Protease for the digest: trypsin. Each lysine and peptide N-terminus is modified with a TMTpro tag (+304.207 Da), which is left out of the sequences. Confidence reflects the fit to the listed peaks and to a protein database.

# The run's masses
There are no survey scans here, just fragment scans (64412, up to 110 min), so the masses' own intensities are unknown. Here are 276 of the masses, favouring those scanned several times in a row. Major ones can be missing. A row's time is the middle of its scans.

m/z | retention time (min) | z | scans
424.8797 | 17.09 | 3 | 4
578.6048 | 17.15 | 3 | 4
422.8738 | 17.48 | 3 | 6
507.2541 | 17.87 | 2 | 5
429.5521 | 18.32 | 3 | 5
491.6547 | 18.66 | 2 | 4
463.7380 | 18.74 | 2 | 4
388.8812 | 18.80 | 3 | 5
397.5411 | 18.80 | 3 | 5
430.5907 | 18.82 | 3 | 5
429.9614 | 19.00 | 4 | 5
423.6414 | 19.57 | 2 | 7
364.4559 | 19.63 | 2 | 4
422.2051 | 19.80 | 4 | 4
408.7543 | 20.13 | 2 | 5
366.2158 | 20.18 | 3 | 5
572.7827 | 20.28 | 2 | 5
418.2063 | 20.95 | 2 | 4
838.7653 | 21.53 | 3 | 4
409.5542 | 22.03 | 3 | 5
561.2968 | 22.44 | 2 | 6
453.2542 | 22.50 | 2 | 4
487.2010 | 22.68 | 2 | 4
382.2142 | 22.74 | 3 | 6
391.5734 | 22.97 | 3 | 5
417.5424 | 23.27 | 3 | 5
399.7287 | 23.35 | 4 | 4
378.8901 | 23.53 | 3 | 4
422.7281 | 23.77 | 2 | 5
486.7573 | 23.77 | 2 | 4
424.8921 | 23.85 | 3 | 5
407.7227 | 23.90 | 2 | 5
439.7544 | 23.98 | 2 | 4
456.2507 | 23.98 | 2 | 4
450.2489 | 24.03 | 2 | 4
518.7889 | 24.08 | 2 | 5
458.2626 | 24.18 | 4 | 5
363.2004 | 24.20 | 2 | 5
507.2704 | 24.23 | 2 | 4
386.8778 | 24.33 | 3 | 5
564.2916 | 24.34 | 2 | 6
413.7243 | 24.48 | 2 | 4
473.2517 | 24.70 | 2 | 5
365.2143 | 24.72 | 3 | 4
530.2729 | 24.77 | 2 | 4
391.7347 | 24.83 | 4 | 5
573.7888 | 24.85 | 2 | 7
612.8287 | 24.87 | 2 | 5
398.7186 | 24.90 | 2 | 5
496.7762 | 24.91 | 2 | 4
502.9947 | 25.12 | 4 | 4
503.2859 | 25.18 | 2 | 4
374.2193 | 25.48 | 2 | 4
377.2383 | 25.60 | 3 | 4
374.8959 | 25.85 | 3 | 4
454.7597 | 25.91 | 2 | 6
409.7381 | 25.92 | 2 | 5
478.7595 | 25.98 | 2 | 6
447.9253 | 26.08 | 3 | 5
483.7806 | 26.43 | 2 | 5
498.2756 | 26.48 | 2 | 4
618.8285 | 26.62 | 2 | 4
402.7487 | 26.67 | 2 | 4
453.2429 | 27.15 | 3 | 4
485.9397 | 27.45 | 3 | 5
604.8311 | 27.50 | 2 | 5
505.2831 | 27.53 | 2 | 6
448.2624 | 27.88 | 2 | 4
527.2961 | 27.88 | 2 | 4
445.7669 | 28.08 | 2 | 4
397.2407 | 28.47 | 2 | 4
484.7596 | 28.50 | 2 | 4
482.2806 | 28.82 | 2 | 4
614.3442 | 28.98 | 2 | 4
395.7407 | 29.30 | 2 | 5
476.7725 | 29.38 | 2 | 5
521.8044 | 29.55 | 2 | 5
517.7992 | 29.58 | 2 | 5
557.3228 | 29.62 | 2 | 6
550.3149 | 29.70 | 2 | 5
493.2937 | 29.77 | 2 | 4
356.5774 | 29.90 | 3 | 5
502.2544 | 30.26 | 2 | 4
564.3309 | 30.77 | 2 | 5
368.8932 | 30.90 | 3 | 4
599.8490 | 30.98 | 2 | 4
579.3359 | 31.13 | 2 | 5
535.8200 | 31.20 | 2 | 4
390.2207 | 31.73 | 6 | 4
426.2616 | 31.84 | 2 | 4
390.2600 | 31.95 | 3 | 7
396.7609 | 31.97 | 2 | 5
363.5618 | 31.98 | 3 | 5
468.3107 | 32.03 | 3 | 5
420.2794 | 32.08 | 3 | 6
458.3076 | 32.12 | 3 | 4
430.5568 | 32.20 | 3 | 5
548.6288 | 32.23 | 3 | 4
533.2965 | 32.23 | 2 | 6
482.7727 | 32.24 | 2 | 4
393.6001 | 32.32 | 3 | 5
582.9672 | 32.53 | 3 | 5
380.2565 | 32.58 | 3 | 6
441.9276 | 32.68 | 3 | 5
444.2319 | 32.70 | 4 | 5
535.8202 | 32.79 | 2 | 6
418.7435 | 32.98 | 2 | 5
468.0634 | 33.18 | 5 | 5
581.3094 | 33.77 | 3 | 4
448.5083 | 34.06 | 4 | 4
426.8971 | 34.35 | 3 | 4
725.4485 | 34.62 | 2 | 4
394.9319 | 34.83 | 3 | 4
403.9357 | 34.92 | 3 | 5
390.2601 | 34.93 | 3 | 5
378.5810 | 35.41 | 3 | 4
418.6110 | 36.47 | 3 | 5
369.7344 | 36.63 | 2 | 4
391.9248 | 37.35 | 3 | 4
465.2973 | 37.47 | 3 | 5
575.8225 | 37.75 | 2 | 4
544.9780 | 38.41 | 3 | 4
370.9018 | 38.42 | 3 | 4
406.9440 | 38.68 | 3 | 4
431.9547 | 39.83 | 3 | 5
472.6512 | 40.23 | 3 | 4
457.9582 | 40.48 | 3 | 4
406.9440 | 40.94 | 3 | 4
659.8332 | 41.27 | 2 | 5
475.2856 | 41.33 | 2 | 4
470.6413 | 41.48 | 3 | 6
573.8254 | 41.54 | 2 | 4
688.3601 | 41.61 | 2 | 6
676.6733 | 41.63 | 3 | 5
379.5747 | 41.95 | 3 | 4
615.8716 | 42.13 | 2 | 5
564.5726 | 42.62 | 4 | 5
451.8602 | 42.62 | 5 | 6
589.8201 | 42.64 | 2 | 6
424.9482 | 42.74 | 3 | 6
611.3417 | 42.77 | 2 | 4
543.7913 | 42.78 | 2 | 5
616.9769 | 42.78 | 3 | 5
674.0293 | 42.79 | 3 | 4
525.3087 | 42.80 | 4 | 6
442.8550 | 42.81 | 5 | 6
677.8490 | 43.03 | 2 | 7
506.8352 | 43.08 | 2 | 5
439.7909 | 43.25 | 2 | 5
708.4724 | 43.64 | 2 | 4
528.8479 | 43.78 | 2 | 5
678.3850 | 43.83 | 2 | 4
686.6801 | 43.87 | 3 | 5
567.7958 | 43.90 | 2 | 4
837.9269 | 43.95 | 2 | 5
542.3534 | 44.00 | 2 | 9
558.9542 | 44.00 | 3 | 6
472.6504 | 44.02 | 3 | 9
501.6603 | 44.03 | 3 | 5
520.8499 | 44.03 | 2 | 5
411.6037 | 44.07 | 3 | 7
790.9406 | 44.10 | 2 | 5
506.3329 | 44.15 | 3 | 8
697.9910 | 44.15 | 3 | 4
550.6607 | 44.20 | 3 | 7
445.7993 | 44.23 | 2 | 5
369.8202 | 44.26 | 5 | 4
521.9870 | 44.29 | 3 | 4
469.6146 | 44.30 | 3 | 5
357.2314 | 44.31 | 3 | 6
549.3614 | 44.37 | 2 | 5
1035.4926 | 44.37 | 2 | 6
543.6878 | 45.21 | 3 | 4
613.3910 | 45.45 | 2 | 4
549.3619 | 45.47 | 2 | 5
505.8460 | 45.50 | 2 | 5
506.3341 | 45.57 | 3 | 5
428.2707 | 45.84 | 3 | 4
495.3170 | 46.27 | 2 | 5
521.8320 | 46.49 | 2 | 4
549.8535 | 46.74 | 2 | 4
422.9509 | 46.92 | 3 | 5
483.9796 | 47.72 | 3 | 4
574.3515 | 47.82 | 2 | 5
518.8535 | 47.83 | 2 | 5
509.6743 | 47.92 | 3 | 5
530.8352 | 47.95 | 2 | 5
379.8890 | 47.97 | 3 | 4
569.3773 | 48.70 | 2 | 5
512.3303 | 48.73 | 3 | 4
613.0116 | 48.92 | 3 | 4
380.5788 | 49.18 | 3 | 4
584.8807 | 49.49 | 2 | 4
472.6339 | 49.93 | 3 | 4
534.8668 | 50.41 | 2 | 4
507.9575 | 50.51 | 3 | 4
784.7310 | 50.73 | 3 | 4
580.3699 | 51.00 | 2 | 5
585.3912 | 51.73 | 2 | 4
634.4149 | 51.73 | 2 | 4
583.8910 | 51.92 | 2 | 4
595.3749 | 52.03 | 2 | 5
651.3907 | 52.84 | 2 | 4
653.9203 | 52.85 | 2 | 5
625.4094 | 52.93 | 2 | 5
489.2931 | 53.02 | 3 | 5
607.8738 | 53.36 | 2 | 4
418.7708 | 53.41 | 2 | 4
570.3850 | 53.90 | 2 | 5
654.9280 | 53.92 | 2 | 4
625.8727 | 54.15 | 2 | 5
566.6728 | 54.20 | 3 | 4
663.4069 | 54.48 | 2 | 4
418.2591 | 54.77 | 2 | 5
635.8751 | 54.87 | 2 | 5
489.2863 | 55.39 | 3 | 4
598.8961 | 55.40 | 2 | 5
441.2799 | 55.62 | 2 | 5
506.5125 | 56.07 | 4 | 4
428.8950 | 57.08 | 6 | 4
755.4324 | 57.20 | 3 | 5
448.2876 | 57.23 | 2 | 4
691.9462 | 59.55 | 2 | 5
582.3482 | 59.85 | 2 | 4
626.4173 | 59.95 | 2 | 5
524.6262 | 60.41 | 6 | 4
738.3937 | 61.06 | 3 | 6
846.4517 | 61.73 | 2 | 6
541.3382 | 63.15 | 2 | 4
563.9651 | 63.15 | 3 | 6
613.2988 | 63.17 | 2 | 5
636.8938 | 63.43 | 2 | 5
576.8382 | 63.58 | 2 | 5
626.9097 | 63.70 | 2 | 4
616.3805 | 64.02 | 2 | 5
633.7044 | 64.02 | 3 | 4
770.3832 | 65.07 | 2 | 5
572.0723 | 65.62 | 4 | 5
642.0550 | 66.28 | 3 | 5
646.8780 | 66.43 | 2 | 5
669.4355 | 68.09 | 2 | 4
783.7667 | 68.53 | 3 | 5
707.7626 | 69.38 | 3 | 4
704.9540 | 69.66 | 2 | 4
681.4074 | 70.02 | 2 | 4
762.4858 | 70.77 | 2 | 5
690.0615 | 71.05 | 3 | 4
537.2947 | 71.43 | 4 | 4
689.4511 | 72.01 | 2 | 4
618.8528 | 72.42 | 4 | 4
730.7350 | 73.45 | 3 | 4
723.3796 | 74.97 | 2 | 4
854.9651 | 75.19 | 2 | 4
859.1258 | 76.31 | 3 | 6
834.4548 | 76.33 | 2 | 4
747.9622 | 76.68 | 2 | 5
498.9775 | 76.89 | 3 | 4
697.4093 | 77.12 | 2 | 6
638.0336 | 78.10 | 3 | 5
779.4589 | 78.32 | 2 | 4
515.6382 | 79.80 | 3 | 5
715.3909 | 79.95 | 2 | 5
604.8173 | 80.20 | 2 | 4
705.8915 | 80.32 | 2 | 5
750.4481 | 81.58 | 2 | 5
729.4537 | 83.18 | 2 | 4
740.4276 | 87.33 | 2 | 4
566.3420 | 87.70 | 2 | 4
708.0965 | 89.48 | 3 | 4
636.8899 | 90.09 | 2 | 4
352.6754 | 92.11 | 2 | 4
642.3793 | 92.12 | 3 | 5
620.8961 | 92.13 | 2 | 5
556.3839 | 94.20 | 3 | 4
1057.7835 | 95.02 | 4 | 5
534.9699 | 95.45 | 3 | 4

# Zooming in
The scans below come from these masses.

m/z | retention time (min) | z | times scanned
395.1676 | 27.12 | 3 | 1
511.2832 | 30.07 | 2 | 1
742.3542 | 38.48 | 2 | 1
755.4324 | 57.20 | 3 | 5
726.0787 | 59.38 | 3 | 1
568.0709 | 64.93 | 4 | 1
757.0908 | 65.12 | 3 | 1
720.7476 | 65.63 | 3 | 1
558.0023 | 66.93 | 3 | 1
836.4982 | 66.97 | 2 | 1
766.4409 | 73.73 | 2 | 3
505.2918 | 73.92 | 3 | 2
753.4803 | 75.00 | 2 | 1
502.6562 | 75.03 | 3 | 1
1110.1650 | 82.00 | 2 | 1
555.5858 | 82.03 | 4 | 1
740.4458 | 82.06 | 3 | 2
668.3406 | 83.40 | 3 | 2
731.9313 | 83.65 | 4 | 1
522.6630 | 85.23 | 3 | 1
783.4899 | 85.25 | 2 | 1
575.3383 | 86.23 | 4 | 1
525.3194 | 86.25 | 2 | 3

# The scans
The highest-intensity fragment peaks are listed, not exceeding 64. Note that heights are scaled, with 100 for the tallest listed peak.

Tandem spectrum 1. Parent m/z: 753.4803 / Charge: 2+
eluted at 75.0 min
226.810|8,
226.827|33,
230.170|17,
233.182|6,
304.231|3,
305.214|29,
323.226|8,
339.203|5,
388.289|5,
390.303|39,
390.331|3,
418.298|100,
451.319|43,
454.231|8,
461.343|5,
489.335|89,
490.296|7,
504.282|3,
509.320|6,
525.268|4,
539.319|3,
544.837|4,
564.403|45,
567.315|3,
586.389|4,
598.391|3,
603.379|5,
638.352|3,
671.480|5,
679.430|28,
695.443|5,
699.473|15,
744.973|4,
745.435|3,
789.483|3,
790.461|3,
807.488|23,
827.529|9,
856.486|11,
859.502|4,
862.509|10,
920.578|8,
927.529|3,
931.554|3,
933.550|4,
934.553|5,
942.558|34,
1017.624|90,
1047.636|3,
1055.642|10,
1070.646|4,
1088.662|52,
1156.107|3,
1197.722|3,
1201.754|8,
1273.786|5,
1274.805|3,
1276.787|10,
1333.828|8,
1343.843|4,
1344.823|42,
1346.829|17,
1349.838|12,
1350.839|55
Fragment ions: 305.21: tag ion, 339.20: PLQ internal, 390.30: a1, 418.30: b1, 451.32: y1, 454.23: PLQD internal, 461.34: a2, 489.34: b2, 509.32: y6++, 544.84: y7++, 564.40: y2, 567.32: PLQDL internal, 586.39: b3, 671.48: a4, 679.43: y3, 699.47: b4, 744.97: precursor-NH3++, 789.48: y4-H2O, 790.46: y4-NH3, 807.49: y4, 827.53: b5, 920.58: y5, 942.56: b6, 1017.62: y6, 1055.64: b7, 1070.65: y7-H2O, 1088.66: y7
Rank 1: IAPLQDLK
Posterior probability: 0.99

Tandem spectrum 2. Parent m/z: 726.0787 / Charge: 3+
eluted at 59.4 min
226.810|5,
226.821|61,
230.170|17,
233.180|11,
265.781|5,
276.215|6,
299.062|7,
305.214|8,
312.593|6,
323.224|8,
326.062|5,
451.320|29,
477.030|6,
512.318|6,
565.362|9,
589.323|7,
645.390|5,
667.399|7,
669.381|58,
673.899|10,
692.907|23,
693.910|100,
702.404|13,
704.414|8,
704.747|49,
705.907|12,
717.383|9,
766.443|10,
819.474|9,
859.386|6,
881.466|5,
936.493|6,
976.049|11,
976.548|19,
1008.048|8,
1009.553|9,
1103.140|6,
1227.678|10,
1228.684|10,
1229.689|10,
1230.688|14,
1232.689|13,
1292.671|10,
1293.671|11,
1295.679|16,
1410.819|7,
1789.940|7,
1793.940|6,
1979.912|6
Fragment ions: 305.21: tag ion, 451.32: y1, 589.32: b4-CH4SO, 704.75: precursor-CH4SO+++, 705.91: b8++, 766.44: y3, 819.47: y9++, 881.47: y4, 1410.82: b8
Rank 1: M(ox)SGGLPKDWEK
Posterior probability: 0.90

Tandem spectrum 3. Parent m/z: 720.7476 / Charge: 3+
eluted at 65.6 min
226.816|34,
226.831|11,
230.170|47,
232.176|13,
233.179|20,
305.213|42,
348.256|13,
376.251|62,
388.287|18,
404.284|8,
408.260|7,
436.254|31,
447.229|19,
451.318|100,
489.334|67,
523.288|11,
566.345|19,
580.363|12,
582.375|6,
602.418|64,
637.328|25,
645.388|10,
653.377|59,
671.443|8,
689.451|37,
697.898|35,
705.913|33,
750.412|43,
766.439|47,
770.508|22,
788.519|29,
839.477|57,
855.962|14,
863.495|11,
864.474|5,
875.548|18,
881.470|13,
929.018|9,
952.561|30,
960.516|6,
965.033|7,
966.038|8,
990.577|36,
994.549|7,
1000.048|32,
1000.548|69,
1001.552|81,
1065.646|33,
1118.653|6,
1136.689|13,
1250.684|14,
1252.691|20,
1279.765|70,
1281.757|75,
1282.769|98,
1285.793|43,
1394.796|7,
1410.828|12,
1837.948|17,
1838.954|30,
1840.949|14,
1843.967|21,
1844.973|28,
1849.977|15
Relative to scan 2, this peptide measures about 15.99 Da lighter. The peaks in common include scan 2's y1, y3 and y4. Shifted by that mass, divided by the ion's charge: scan 2's b8 to 1394.80, b8++ to 697.90.
Fragment ions: 305.21: tag ion, 408.26: a1, 436.25: b1, 451.32: y1, 523.29: b2, 580.36: y2, 637.33: b4, 645.39: PKD internal, 697.90: b8++, 705.91: y6++, 750.41: b5, 766.44: y3, 881.47: y4, 1279.77: b7, 1394.80: b8, 1410.83: y6
Rank 1: MSGGLPKDWEK
Posterior probability: 0.99

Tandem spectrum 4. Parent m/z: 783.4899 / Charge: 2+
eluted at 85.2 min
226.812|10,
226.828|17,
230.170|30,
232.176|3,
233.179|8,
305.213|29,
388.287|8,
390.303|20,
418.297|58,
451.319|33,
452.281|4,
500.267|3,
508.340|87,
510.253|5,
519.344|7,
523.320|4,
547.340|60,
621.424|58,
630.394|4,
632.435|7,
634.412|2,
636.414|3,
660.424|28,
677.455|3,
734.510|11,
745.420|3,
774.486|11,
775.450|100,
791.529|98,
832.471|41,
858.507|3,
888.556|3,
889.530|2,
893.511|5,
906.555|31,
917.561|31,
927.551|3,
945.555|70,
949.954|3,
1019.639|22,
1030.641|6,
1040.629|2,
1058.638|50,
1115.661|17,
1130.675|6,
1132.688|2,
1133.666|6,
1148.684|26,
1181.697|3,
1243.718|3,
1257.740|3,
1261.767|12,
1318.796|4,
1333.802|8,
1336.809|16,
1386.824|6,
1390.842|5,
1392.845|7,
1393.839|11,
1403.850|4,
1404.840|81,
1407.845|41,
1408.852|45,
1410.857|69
Fragment ions: 305.21: tag ion, 390.30: a1, 418.30: b1, 451.32: y1, 508.34: y2, 519.34: a2, 547.34: b2, 621.42: y3, 632.44: a3, 660.42: b3, 734.51: y4, 774.49: precursor-H2O++, 775.45: b4, 791.53: y5, 832.47: b5, 889.53: y6-NH3, 906.56: y6, 917.56: a6, 927.55: b6-H2O, 945.56: b6, 1019.64: y7, 1030.64: a7, 1040.63: b7-H2O, 1058.64: b7, 1115.66: b8, 1130.68: y8-H2O, 1148.68: y8
Rank 1: LELDGLLGK
Posterior probability: 0.50
Other contenders: LELDGILGK [0.50]
These differ only by I and L, which have the same mass.

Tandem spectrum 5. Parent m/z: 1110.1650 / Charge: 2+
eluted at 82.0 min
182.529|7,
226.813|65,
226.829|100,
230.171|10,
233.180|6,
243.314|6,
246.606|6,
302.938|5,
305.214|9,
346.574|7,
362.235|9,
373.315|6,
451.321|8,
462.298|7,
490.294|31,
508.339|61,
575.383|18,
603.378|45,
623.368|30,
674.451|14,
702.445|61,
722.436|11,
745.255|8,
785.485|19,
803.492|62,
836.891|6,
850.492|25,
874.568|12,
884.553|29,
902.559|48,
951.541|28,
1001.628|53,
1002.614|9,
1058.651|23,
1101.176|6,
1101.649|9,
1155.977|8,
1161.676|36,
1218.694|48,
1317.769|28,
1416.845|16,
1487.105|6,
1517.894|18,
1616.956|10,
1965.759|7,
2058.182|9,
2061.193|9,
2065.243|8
Fragment ions: 305.21: tag ion, 362.24: b1, 451.32: y1, 462.30: a2, 490.29: b2, 508.34: y2, 575.38: a3, 603.38: b3, 623.37: y3, 674.45: a4, 702.45: b4, 722.44: y4, 785.49: b5-H2O, 803.49: b5, 850.49: y6, 874.57: a6, 884.55: b6-H2O, 902.56: b6, 951.54: y7, 1001.63: b7, 1058.65: b8, 1101.65: precursor-NH3++, 1161.68: y9, 1218.69: y10, 1317.77: y11, 1416.85: y12, 1517.89: y13, 1616.96: y14
Rank 1: GQLVTVVGPITGAVDGK
Posterior probability: 0.99

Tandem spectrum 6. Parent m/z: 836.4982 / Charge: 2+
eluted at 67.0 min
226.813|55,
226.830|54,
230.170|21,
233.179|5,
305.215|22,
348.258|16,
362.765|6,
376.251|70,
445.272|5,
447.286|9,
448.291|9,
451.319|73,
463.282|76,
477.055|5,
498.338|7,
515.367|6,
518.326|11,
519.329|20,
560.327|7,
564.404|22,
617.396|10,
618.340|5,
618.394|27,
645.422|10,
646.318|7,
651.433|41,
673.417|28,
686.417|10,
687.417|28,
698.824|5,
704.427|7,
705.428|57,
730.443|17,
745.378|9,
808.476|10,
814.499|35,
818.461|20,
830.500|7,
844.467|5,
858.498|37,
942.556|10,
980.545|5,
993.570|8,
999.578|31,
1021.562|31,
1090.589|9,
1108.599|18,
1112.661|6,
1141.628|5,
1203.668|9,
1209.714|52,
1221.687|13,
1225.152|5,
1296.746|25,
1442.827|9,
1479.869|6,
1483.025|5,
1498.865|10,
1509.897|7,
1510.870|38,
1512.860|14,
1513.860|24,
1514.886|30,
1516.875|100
Fragment ions: 305.22: tag ion, 348.26: a1, 376.25: b1, 445.27: b2-H2O, 451.32: y1, 463.28: b2, 564.40: y2, 645.42: a4, 646.32: PLGQYS internal, 651.43: y3, 673.42: b4, 730.44: b5, 814.50: y4, 830.50: a6, 858.50: b6, 942.56: y5, 993.57: a7, 999.58: y6, 1021.56: b7, 1090.59: b8-H2O, 1108.60: b8, 1112.66: y7, 1203.67: b9-H2O, 1209.71: y8, 1221.69: b9, 1296.75: y9
Rank 1: ASPLGQYSLK
Posterior probability: 0.99

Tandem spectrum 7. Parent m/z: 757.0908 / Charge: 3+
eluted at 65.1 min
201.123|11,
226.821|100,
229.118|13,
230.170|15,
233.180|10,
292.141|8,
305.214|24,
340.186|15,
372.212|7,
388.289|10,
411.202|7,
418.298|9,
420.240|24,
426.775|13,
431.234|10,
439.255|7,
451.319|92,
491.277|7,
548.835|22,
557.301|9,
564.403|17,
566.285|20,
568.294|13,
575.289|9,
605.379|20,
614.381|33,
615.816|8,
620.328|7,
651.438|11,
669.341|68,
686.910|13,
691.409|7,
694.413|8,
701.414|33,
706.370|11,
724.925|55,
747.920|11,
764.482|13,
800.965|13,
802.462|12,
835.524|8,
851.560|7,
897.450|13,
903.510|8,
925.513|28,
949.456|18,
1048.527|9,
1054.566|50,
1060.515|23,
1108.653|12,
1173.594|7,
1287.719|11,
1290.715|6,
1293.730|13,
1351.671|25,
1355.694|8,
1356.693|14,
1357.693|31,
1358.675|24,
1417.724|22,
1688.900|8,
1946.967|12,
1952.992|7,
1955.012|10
Fragment ions: 305.21: tag ion, 420.24: b1, 426.78: b2++, 431.23: y5, 548.84: b4++, 568.29: y6, 605.38: b5++, 669.34: y7, 686.91: b6++, 800.97: b8++, 835.52: b2-NH3, 897.45: y9, 925.51: y14++, 1060.52: y10, 1173.59: y11, 1417.72: y13
Rank 1: DKPFLYLDTHAGAGR
Posterior probability: 0.99

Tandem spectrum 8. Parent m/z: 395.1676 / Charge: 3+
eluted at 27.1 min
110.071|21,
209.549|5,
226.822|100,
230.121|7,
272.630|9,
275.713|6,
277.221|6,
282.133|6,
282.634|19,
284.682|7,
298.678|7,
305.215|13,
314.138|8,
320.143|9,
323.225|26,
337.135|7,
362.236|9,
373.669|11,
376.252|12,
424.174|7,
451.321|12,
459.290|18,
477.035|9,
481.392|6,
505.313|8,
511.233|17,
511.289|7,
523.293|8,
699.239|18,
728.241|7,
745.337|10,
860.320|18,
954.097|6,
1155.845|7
Fragment ions: no ion series assigned
Rank 1: not identified

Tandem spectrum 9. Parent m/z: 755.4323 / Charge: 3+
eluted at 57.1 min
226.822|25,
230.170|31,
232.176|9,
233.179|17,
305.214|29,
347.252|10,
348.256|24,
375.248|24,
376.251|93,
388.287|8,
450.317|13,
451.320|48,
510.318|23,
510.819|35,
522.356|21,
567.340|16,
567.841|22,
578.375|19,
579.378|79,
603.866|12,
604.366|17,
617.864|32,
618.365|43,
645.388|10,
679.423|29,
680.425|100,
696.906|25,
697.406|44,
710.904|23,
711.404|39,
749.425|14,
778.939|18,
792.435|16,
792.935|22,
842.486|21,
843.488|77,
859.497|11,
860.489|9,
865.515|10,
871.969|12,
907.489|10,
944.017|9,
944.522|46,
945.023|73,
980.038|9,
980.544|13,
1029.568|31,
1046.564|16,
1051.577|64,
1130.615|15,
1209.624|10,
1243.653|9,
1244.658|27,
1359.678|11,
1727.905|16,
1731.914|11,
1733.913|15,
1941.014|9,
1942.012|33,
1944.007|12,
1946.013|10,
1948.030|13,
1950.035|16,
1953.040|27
Fragment ions: 305.21: tag ion, 348.26: a1, 376.25: b1, 451.32: y1, 510.82: b4++, 522.36: y2, 567.84: b5++, 579.38: y3, 618.37: b6++, 645.39: PKD internal, 680.43: y4, 711.40: b7++, 749.43: precursor-H2O+++, 792.94: b8++, 843.49: y5, 871.97: b10++, 907.49: b11++, 945.02: y11++, 1029.57: y6, 1046.56: PKDNTW internal, 1130.62: y7, 1244.66: y8, 1359.68: y9
Rank 1: APKDNTWYTGAK
Posterior probability: 0.99

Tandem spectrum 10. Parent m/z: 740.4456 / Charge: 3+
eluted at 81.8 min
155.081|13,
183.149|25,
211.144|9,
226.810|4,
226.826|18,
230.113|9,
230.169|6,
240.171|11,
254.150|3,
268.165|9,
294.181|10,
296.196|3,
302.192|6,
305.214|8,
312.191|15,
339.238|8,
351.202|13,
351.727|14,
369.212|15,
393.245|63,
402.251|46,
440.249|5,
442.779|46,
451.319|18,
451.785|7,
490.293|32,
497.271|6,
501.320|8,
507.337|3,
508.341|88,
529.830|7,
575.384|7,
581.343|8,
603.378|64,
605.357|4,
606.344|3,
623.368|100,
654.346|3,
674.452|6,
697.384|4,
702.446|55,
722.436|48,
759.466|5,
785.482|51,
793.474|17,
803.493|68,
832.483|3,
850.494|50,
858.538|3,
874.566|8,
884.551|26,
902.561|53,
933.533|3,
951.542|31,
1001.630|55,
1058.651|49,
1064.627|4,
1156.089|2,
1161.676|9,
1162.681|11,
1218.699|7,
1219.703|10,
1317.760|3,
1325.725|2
The same neutral mass as scan 5, in a different charge state and at about the same time. Shared peaks include that scan's y2, y3, y4, y6, y7, y9, y10 and y11.
Fragment ions: 155.08: GP internal, 183.15: PI-CO internal, 211.14: PI internal, 230.11: TGA internal, 254.15: VGP internal, 268.17: GPI internal, 305.21: tag ion, 312.19: y3++, 369.21: GPIT internal, 440.25: PITGA internal, 451.32: y1, 490.29: b2, 508.34: y2, 575.38: a3, 581.34: y9++, 603.38: b3, 605.36: y3-H2O, 606.34: y3-NH3, 623.37: y3, 674.45: a4, 702.45: b4, 722.44: y4, 785.48: b5-H2O, 793.47: y5, 803.49: b5, 832.48: y6-H2O, 850.49: y6, 874.57: a6, 884.55: b6-H2O, 902.56: b6, 933.53: y7-H2O, 951.54: y7, 1001.63: b7, 1058.65: b8, 1064.63: y8, 1161.68: y9, 1162.68: y9 M+1, 1218.70: y10, 1219.70: y10 M+1, 1317.76: y11
Rank 1: GQLVTVVGPITGAVDGK
Posterior probability: 0.99

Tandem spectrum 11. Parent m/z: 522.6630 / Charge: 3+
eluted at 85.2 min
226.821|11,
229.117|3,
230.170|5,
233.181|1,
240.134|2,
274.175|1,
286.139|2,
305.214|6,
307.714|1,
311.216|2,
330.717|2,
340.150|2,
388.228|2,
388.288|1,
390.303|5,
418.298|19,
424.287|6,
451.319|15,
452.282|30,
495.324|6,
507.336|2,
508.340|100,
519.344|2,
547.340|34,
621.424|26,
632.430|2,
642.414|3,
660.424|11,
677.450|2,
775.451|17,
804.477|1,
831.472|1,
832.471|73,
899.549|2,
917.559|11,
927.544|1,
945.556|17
Fragment ions: 229.12: LD internal, 286.14: LDG internal, 305.21: tag ion, 311.22: y3++, 390.30: a1, 418.30: b1, 451.32: y1, 508.34: y2, 519.34: a2, 547.34: b2, 621.42: y3, 632.43: a3, 642.41: b3-H2O, 660.42: b3, 775.45: b4, 804.48: a5, 832.47: b5, 917.56: a6, 927.54: b6-H2O, 945.56: b6
Rank 1: LELDGLLGK
Posterior probability: 0.50
Other contenders: LELDGILGK [0.50]
These differ only by I and L, which have the same mass.

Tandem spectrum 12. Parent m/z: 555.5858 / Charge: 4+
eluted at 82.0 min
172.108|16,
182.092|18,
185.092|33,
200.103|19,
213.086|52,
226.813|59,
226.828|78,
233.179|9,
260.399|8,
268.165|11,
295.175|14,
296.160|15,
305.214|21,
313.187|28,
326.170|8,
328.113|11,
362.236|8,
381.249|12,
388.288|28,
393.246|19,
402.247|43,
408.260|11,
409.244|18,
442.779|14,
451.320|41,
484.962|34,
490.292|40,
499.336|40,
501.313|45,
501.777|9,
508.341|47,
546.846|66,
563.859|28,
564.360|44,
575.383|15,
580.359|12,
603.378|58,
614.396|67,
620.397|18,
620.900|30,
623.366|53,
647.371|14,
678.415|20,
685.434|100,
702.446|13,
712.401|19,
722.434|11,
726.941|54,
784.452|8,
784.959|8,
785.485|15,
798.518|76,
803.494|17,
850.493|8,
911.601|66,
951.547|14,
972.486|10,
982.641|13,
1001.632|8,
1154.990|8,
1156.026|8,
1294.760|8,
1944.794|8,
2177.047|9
The same neutral mass as scan 10, in a different charge state and at about the same time. Shared peaks include scan 10's b5, b7, y1, y2, y3, y4, y6 and y7.
Fragment ions: 268.17: GPI internal, 305.21: tag ion, 362.24: b1, 451.32: y1, 490.29: b2, 508.34: y2, 575.38: a3, 603.38: b3, 623.37: y3, 702.45: b4, 722.43: y4, 785.49: b5-H2O, 803.49: b5, 850.49: y6, 951.55: y7, 1001.63: b7
Rank 1: GQLVTVVGPITGAVDGK
Posterior probability: 0.99

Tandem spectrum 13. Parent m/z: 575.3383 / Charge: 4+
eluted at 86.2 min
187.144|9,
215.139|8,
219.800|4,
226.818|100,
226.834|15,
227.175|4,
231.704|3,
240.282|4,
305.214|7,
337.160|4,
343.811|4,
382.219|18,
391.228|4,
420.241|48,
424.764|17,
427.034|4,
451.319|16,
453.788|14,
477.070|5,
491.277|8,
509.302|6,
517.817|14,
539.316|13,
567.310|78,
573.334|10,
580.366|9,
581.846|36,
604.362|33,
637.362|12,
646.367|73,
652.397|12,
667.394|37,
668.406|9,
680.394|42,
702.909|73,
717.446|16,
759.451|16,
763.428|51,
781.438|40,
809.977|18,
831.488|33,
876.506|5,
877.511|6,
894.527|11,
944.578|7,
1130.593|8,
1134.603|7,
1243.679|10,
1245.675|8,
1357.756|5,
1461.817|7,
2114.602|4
Fragment ions: 187.14: LT-CO internal, 215.14: LT internal, 227.18: LL internal, 305.21: tag ion, 420.24: b1, 453.79: y5++, 509.30: y6-NH3++, 517.82: y6++, 539.32: a2, 567.31: b2, 573.33: y7-NH3++, 581.85: y7++, 637.36: y8-H2O++, 646.37: y8++, 652.40: a3, 680.39: b3, 702.91: y9++, 759.45: y10++, 763.43: b4-H2O, 781.44: b4, 809.98: y11++, 876.51: b5-H2O, 877.51: b5-H2O M+1, 894.53: b5
Rank 1: DFLTLLEQQGELKR
Posterior probability: 0.99

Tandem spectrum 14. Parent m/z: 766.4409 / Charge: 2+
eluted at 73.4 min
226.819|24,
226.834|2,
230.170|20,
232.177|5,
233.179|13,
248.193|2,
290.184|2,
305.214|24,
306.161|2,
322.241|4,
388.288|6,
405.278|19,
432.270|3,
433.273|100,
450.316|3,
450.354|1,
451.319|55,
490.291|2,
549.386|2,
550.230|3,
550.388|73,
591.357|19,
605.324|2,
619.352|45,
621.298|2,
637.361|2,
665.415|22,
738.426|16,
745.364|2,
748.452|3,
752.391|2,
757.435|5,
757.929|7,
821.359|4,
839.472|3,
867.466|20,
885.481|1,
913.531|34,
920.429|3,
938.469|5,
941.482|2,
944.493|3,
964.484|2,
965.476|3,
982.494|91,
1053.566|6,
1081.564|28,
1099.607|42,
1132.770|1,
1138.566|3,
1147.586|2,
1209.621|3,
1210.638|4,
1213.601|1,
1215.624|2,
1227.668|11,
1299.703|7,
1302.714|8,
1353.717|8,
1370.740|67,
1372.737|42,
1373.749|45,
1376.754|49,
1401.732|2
Fragment ions: 305.21: tag ion, 405.28: a1, 433.27: b1, 451.32: y1, 550.23: WFTD internal, 550.39: y2, 591.36: a2, 619.35: b2, 665.42: y3, 738.43: a3, 748.45: y4-H2O, 757.44: precursor-H2O++, 757.93: precursor-NH3++, 839.47: a4, 867.47: b4, 913.53: y5, 964.48: b5-H2O, 965.48: b5-NH3, 982.49: b5, 1053.57: a6, 1081.56: b6, 1099.61: y6
Rank 1: QWFTDVK
Posterior probability: 0.90

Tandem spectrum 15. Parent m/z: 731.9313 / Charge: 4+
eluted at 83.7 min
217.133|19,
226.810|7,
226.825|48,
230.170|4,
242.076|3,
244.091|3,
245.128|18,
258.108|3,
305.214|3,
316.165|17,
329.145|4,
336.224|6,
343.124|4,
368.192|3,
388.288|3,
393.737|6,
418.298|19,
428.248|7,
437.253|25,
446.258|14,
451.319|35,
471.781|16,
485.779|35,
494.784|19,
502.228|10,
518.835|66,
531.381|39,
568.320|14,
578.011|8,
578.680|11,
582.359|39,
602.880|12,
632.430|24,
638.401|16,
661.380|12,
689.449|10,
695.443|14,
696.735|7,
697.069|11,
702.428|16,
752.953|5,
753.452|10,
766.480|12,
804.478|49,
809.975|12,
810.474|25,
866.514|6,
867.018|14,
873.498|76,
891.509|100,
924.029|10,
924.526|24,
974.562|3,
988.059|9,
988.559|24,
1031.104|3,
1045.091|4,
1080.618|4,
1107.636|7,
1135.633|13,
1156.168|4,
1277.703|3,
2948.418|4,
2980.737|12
Fragment ions: 305.21: tag ion, 368.19: PAAQ internal, 451.32: y1, 518.84: b4++, 582.36: y2, 602.88: b6++, 638.40: b7++, 695.44: y3, 702.43: b8++, 752.95: b9++, 766.48: y4, 809.98: b10++, 866.51: b11++, 924.03: b12++, 988.06: b13++
Rank 1: ADLKPAAQTNIN(deam)QLAAIMK
Posterior probability: 0.85
Other contenders: ADLKPAAQTN(deam)INQLAAIMK [0.05]
These differ only in where the modification sits.

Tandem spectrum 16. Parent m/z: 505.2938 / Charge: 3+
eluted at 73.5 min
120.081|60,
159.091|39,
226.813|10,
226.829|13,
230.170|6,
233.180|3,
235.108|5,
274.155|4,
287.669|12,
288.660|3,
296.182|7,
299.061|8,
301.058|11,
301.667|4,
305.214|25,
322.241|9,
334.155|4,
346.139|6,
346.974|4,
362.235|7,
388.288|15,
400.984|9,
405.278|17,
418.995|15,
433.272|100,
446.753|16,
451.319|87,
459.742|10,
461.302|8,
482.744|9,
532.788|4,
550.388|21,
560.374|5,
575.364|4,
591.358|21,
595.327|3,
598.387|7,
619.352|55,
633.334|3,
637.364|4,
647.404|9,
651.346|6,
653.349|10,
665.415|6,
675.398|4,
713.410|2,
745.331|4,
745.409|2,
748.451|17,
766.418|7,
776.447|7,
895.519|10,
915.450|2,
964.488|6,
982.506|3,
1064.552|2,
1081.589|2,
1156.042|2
Relative to scan 14, this peptide measures about 18.01 Da lighter. Recurring here: scan 14's b1, b2, y1, y2 and y3. Moved by the same mass: that scan's b5 to 964.49, y5 to 895.52, y6 to 1081.59.
Fragment ions: 120.08: immonium F, 159.09: immonium W, 305.21: tag ion, 334.16: WF internal, 346.14: FT(-h2o)D internal, 405.28: a1, 433.27: b1, 451.32: y1, 532.79: y6-NH3++, 550.39: y2, 591.36: a2, 619.35: b2, 647.40: y3-H2O, 665.42: y3, 748.45: y4, 766.42: b3, 895.52: y5, 964.49: b5, 1081.59: y6
Rank 1: QWFT(-h2o)DVK
Posterior probability: 0.75
Other contenders: QWFTD(-h2o)VK [0.15]
These differ only in where the modification sits.

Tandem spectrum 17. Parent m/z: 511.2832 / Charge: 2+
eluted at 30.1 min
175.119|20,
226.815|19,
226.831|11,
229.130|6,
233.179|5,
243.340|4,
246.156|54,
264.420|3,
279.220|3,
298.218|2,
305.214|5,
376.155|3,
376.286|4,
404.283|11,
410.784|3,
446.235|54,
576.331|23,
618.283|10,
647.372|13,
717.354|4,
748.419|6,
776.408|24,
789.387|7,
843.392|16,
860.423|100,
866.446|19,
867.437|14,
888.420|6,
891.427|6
Fragment ions: 175.12: y1, 229.13: y2-NH3, 246.16: y2, 305.21: tag ion, 376.29: a1, 404.28: b1, 446.24: y4, 576.33: b3, 618.28: y6, 647.37: b4, 748.42: a5, 776.41: b5
Rank 1: VGDAEAR
Posterior probability: 0.90

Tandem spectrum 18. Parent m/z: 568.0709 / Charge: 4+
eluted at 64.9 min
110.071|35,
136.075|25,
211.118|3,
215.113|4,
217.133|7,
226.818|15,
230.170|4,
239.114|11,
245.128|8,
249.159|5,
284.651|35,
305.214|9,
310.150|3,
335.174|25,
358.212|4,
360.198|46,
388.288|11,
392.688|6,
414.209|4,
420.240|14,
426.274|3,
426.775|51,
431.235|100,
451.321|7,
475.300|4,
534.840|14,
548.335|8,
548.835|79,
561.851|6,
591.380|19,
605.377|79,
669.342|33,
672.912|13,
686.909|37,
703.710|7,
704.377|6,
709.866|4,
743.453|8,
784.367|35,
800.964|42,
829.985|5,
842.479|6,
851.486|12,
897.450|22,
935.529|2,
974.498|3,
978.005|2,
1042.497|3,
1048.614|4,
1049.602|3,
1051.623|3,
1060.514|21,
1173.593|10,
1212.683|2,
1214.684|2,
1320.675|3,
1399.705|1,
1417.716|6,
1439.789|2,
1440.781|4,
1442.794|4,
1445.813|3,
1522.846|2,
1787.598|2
The same neutral mass as scan 7, in a different charge state and at about the same time. The peaks in common include that scan's b6++, b8++, y5, y7, y9, y10, y11 and y13.
Fragment ions: 110.07: immonium H, 136.08: immonium Y, 211.12: TH-CO internal, 215.11: y2-NH3, 217.13: PF-CO internal, 239.11: TH internal, 245.13: PF internal, 284.65: y6++, 305.21: tag ion, 310.15: THA internal, 335.17: y7++, 358.21: PFL internal, 360.20: y4, 392.69: y8++, 414.21: y5-NH3, 420.24: b1, 426.78: b2++, 431.24: y5, 475.30: b3++, 548.84: b4++, 605.38: b5++, 669.34: y7, 686.91: b6++, 743.45: b7++, 784.37: y8, 800.96: b8++, 842.48: b9-H2O++, 851.49: b9++, 897.45: y9, 1042.50: y10-H2O, 1060.51: y10, 1173.59: y11, 1320.68: y12, 1399.71: y13-H2O, 1417.72: y13
Rank 1: DKPFLYLDTHAGAGR
Posterior probability: 0.99

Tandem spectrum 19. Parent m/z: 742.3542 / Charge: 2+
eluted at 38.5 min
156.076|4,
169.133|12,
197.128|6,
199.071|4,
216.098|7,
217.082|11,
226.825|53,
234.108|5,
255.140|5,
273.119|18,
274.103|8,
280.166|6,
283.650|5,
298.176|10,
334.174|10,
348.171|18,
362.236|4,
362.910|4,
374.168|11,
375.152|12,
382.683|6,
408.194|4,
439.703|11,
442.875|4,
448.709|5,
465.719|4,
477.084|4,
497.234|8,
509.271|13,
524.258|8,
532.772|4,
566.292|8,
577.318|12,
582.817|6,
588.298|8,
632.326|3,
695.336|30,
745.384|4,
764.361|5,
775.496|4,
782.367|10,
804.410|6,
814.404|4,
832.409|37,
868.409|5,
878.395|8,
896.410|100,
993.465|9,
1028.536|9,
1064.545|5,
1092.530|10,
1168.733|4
Fragment ions: 169.13: PV-CO internal, 197.13: PV internal, 216.10: y2-H2O, 217.08: y2-NH3, 234.11: y2, 273.12: y3-H2O, 274.10: y3-NH3, 280.17: PVT-H2O internal, 298.18: PVT internal, 362.24: b1, 374.17: y4-H2O, 375.15: y4-NH3, 509.27: b2, 566.29: b3, 588.30: y6, 695.34: b4, 764.36: b5-H2O, 782.37: b5, 832.41: b6-CH4SO, 868.41: a6, 878.40: b6-H2O, 896.41: b6, 993.47: b7, 1028.54: b8-CH4SO, 1092.53: b8
Rank 1: GM(ox)GESNPVTGNT
Posterior probability: 0.99

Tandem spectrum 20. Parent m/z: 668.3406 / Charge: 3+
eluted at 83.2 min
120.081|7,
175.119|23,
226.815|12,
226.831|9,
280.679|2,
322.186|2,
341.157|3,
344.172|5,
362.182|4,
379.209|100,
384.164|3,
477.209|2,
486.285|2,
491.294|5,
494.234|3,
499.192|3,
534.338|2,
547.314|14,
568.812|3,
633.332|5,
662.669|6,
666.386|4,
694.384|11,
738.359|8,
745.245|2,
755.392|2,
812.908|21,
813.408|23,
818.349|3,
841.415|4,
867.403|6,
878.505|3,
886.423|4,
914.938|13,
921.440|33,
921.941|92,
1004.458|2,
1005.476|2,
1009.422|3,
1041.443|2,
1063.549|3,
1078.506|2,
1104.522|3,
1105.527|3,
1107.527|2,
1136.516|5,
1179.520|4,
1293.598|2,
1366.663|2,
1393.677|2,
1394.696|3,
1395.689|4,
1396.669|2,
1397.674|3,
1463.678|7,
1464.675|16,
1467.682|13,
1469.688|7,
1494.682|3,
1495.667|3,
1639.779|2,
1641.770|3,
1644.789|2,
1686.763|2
Fragment ions: no ion series assigned
Rank 1: no peptide assigned

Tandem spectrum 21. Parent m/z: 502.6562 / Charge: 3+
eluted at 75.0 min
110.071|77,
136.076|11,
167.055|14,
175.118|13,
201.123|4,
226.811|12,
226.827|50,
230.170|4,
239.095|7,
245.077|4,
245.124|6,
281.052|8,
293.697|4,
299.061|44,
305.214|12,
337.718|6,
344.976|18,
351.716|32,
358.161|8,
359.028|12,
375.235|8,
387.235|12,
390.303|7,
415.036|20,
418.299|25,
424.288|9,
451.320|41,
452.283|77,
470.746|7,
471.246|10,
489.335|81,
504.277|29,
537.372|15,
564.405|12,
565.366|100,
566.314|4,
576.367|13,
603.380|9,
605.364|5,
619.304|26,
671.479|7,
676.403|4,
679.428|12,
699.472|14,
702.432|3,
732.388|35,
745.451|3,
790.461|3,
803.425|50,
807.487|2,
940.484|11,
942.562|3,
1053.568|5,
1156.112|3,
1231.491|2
Same neutral mass as scan 1, in a different charge state and at about the same time. Shared peaks include scan 1's b1, b2, b4, b6, y1, y2, y3 and y4.
Fragment ions: 305.21: tag ion, 390.30: a1, 418.30: b1, 451.32: y1, 489.34: b2, 564.41: y2, 671.48: a4, 679.43: y3, 699.47: b4, 790.46: y4-NH3, 807.49: y4, 942.56: b6
Rank 1: IAPLQDLK
Posterior probability: 0.99
Apparently also in the isolation window: FIHALDELSR, 3+, precursor 502.29. Ions: 175.12: y1, 375.24: y3, 504.28: y4, 565.37: b2, 619.30: y5, 732.39: y6, 803.43: y7, 940.48: y8, 1053.57: y9

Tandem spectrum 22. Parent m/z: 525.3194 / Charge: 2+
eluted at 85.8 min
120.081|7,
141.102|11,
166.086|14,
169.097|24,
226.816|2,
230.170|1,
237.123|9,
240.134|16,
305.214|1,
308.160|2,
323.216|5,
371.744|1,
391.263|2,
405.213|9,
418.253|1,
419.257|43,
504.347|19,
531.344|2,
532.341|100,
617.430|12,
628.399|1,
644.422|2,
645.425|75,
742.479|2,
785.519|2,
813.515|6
Fragment ions: 120.08: immonium F, 141.10: PA-CO internal, 166.09: y1, 169.10: PA internal, 237.12: y2, 240.13: PAA internal, 305.21: tag ion, 308.16: y3, 391.26: a1, 405.21: y4, 419.26: b1, 504.35: a2, 532.34: b2, 617.43: a3, 628.40: b3-NH3, 645.43: b3, 742.48: b4, 785.52: a5, 813.52: b5
Rank 1: NLLPAAF
Posterior probability: 0.99

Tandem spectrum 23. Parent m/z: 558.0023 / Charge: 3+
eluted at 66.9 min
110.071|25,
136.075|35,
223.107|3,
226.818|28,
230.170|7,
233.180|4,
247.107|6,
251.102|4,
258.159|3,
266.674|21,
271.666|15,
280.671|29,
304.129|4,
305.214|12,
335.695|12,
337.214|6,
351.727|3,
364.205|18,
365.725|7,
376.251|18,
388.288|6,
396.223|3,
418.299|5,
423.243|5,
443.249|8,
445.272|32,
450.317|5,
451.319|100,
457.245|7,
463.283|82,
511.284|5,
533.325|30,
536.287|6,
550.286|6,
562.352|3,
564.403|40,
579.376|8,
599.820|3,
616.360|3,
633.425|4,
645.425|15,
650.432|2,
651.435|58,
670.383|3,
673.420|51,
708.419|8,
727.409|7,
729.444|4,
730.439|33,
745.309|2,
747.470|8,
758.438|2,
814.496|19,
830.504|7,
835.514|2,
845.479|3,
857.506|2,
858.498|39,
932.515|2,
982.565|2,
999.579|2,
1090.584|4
Same neutral mass as scan 6, in a different charge state and at about the same time. The peaks in common include scan 6's b4, b5, b6, y1, y2, y3, y4 and y6.
Fragment ions: 136.08: immonium Y, 223.11: YS-CO internal, 251.10: YS internal, 305.21: tag ion, 376.25: b1, 396.22: PLGQ internal, 445.27: b2-H2O, 451.32: y1, 463.28: b2, 564.40: y2, 633.43: y3-H2O, 645.43: a4, 651.44: y3, 673.42: b4, 730.44: b5, 814.50: y4, 830.50: a6, 858.50: b6, 999.58: y6, 1090.58: b8-H2O
Rank 1: ASPLGQYSLK
Posterior probability: 0.99
Apparently also in the isolation window: LDHGWWVVSHEQK, 4+, precursor 558.06. Ions: 533.33: b2, 579.38: y2, 670.38: b3, 708.42: y3, 727.41: b4, 845.48: y4, 932.52: y5

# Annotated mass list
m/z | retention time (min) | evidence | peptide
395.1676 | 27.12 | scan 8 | unknown
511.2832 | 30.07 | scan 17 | VGDAEAR
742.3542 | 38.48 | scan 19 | GM(ox)GESNPVTGNT
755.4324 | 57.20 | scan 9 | APKDNTWYTGAK
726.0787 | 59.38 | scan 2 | M(ox)SGGLPKDWEK
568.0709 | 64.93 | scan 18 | DKPFLYLDTHAGAGR
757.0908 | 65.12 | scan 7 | DKPFLYLDTHAGAGR
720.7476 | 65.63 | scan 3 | MSGGLPKDWEK
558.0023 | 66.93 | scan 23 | ASPLGQYSLK
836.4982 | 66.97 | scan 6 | ASPLGQYSLK
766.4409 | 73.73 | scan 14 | QWFTDVK
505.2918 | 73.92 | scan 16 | QWFT(-h2o)DVK (site uncertain)
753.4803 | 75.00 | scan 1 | IAPLQDLK
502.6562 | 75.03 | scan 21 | IAPLQDLK
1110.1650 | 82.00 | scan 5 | GQLVTVVGPITGAVDGK
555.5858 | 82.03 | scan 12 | GQLVTVVGPITGAVDGK
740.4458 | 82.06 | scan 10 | GQLVTVVGPITGAVDGK
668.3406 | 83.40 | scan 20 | unknown
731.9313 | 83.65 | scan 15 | ADLKPAAQTNIN(deam)QLAAIMK (site uncertain)
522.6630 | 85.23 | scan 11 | LELDGLLGK (I or L uncertain)
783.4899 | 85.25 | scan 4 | LELDGLLGK (I or L uncertain)
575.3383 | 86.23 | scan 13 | DFLTLLEQQGELKR
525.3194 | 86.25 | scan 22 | NLLPAAF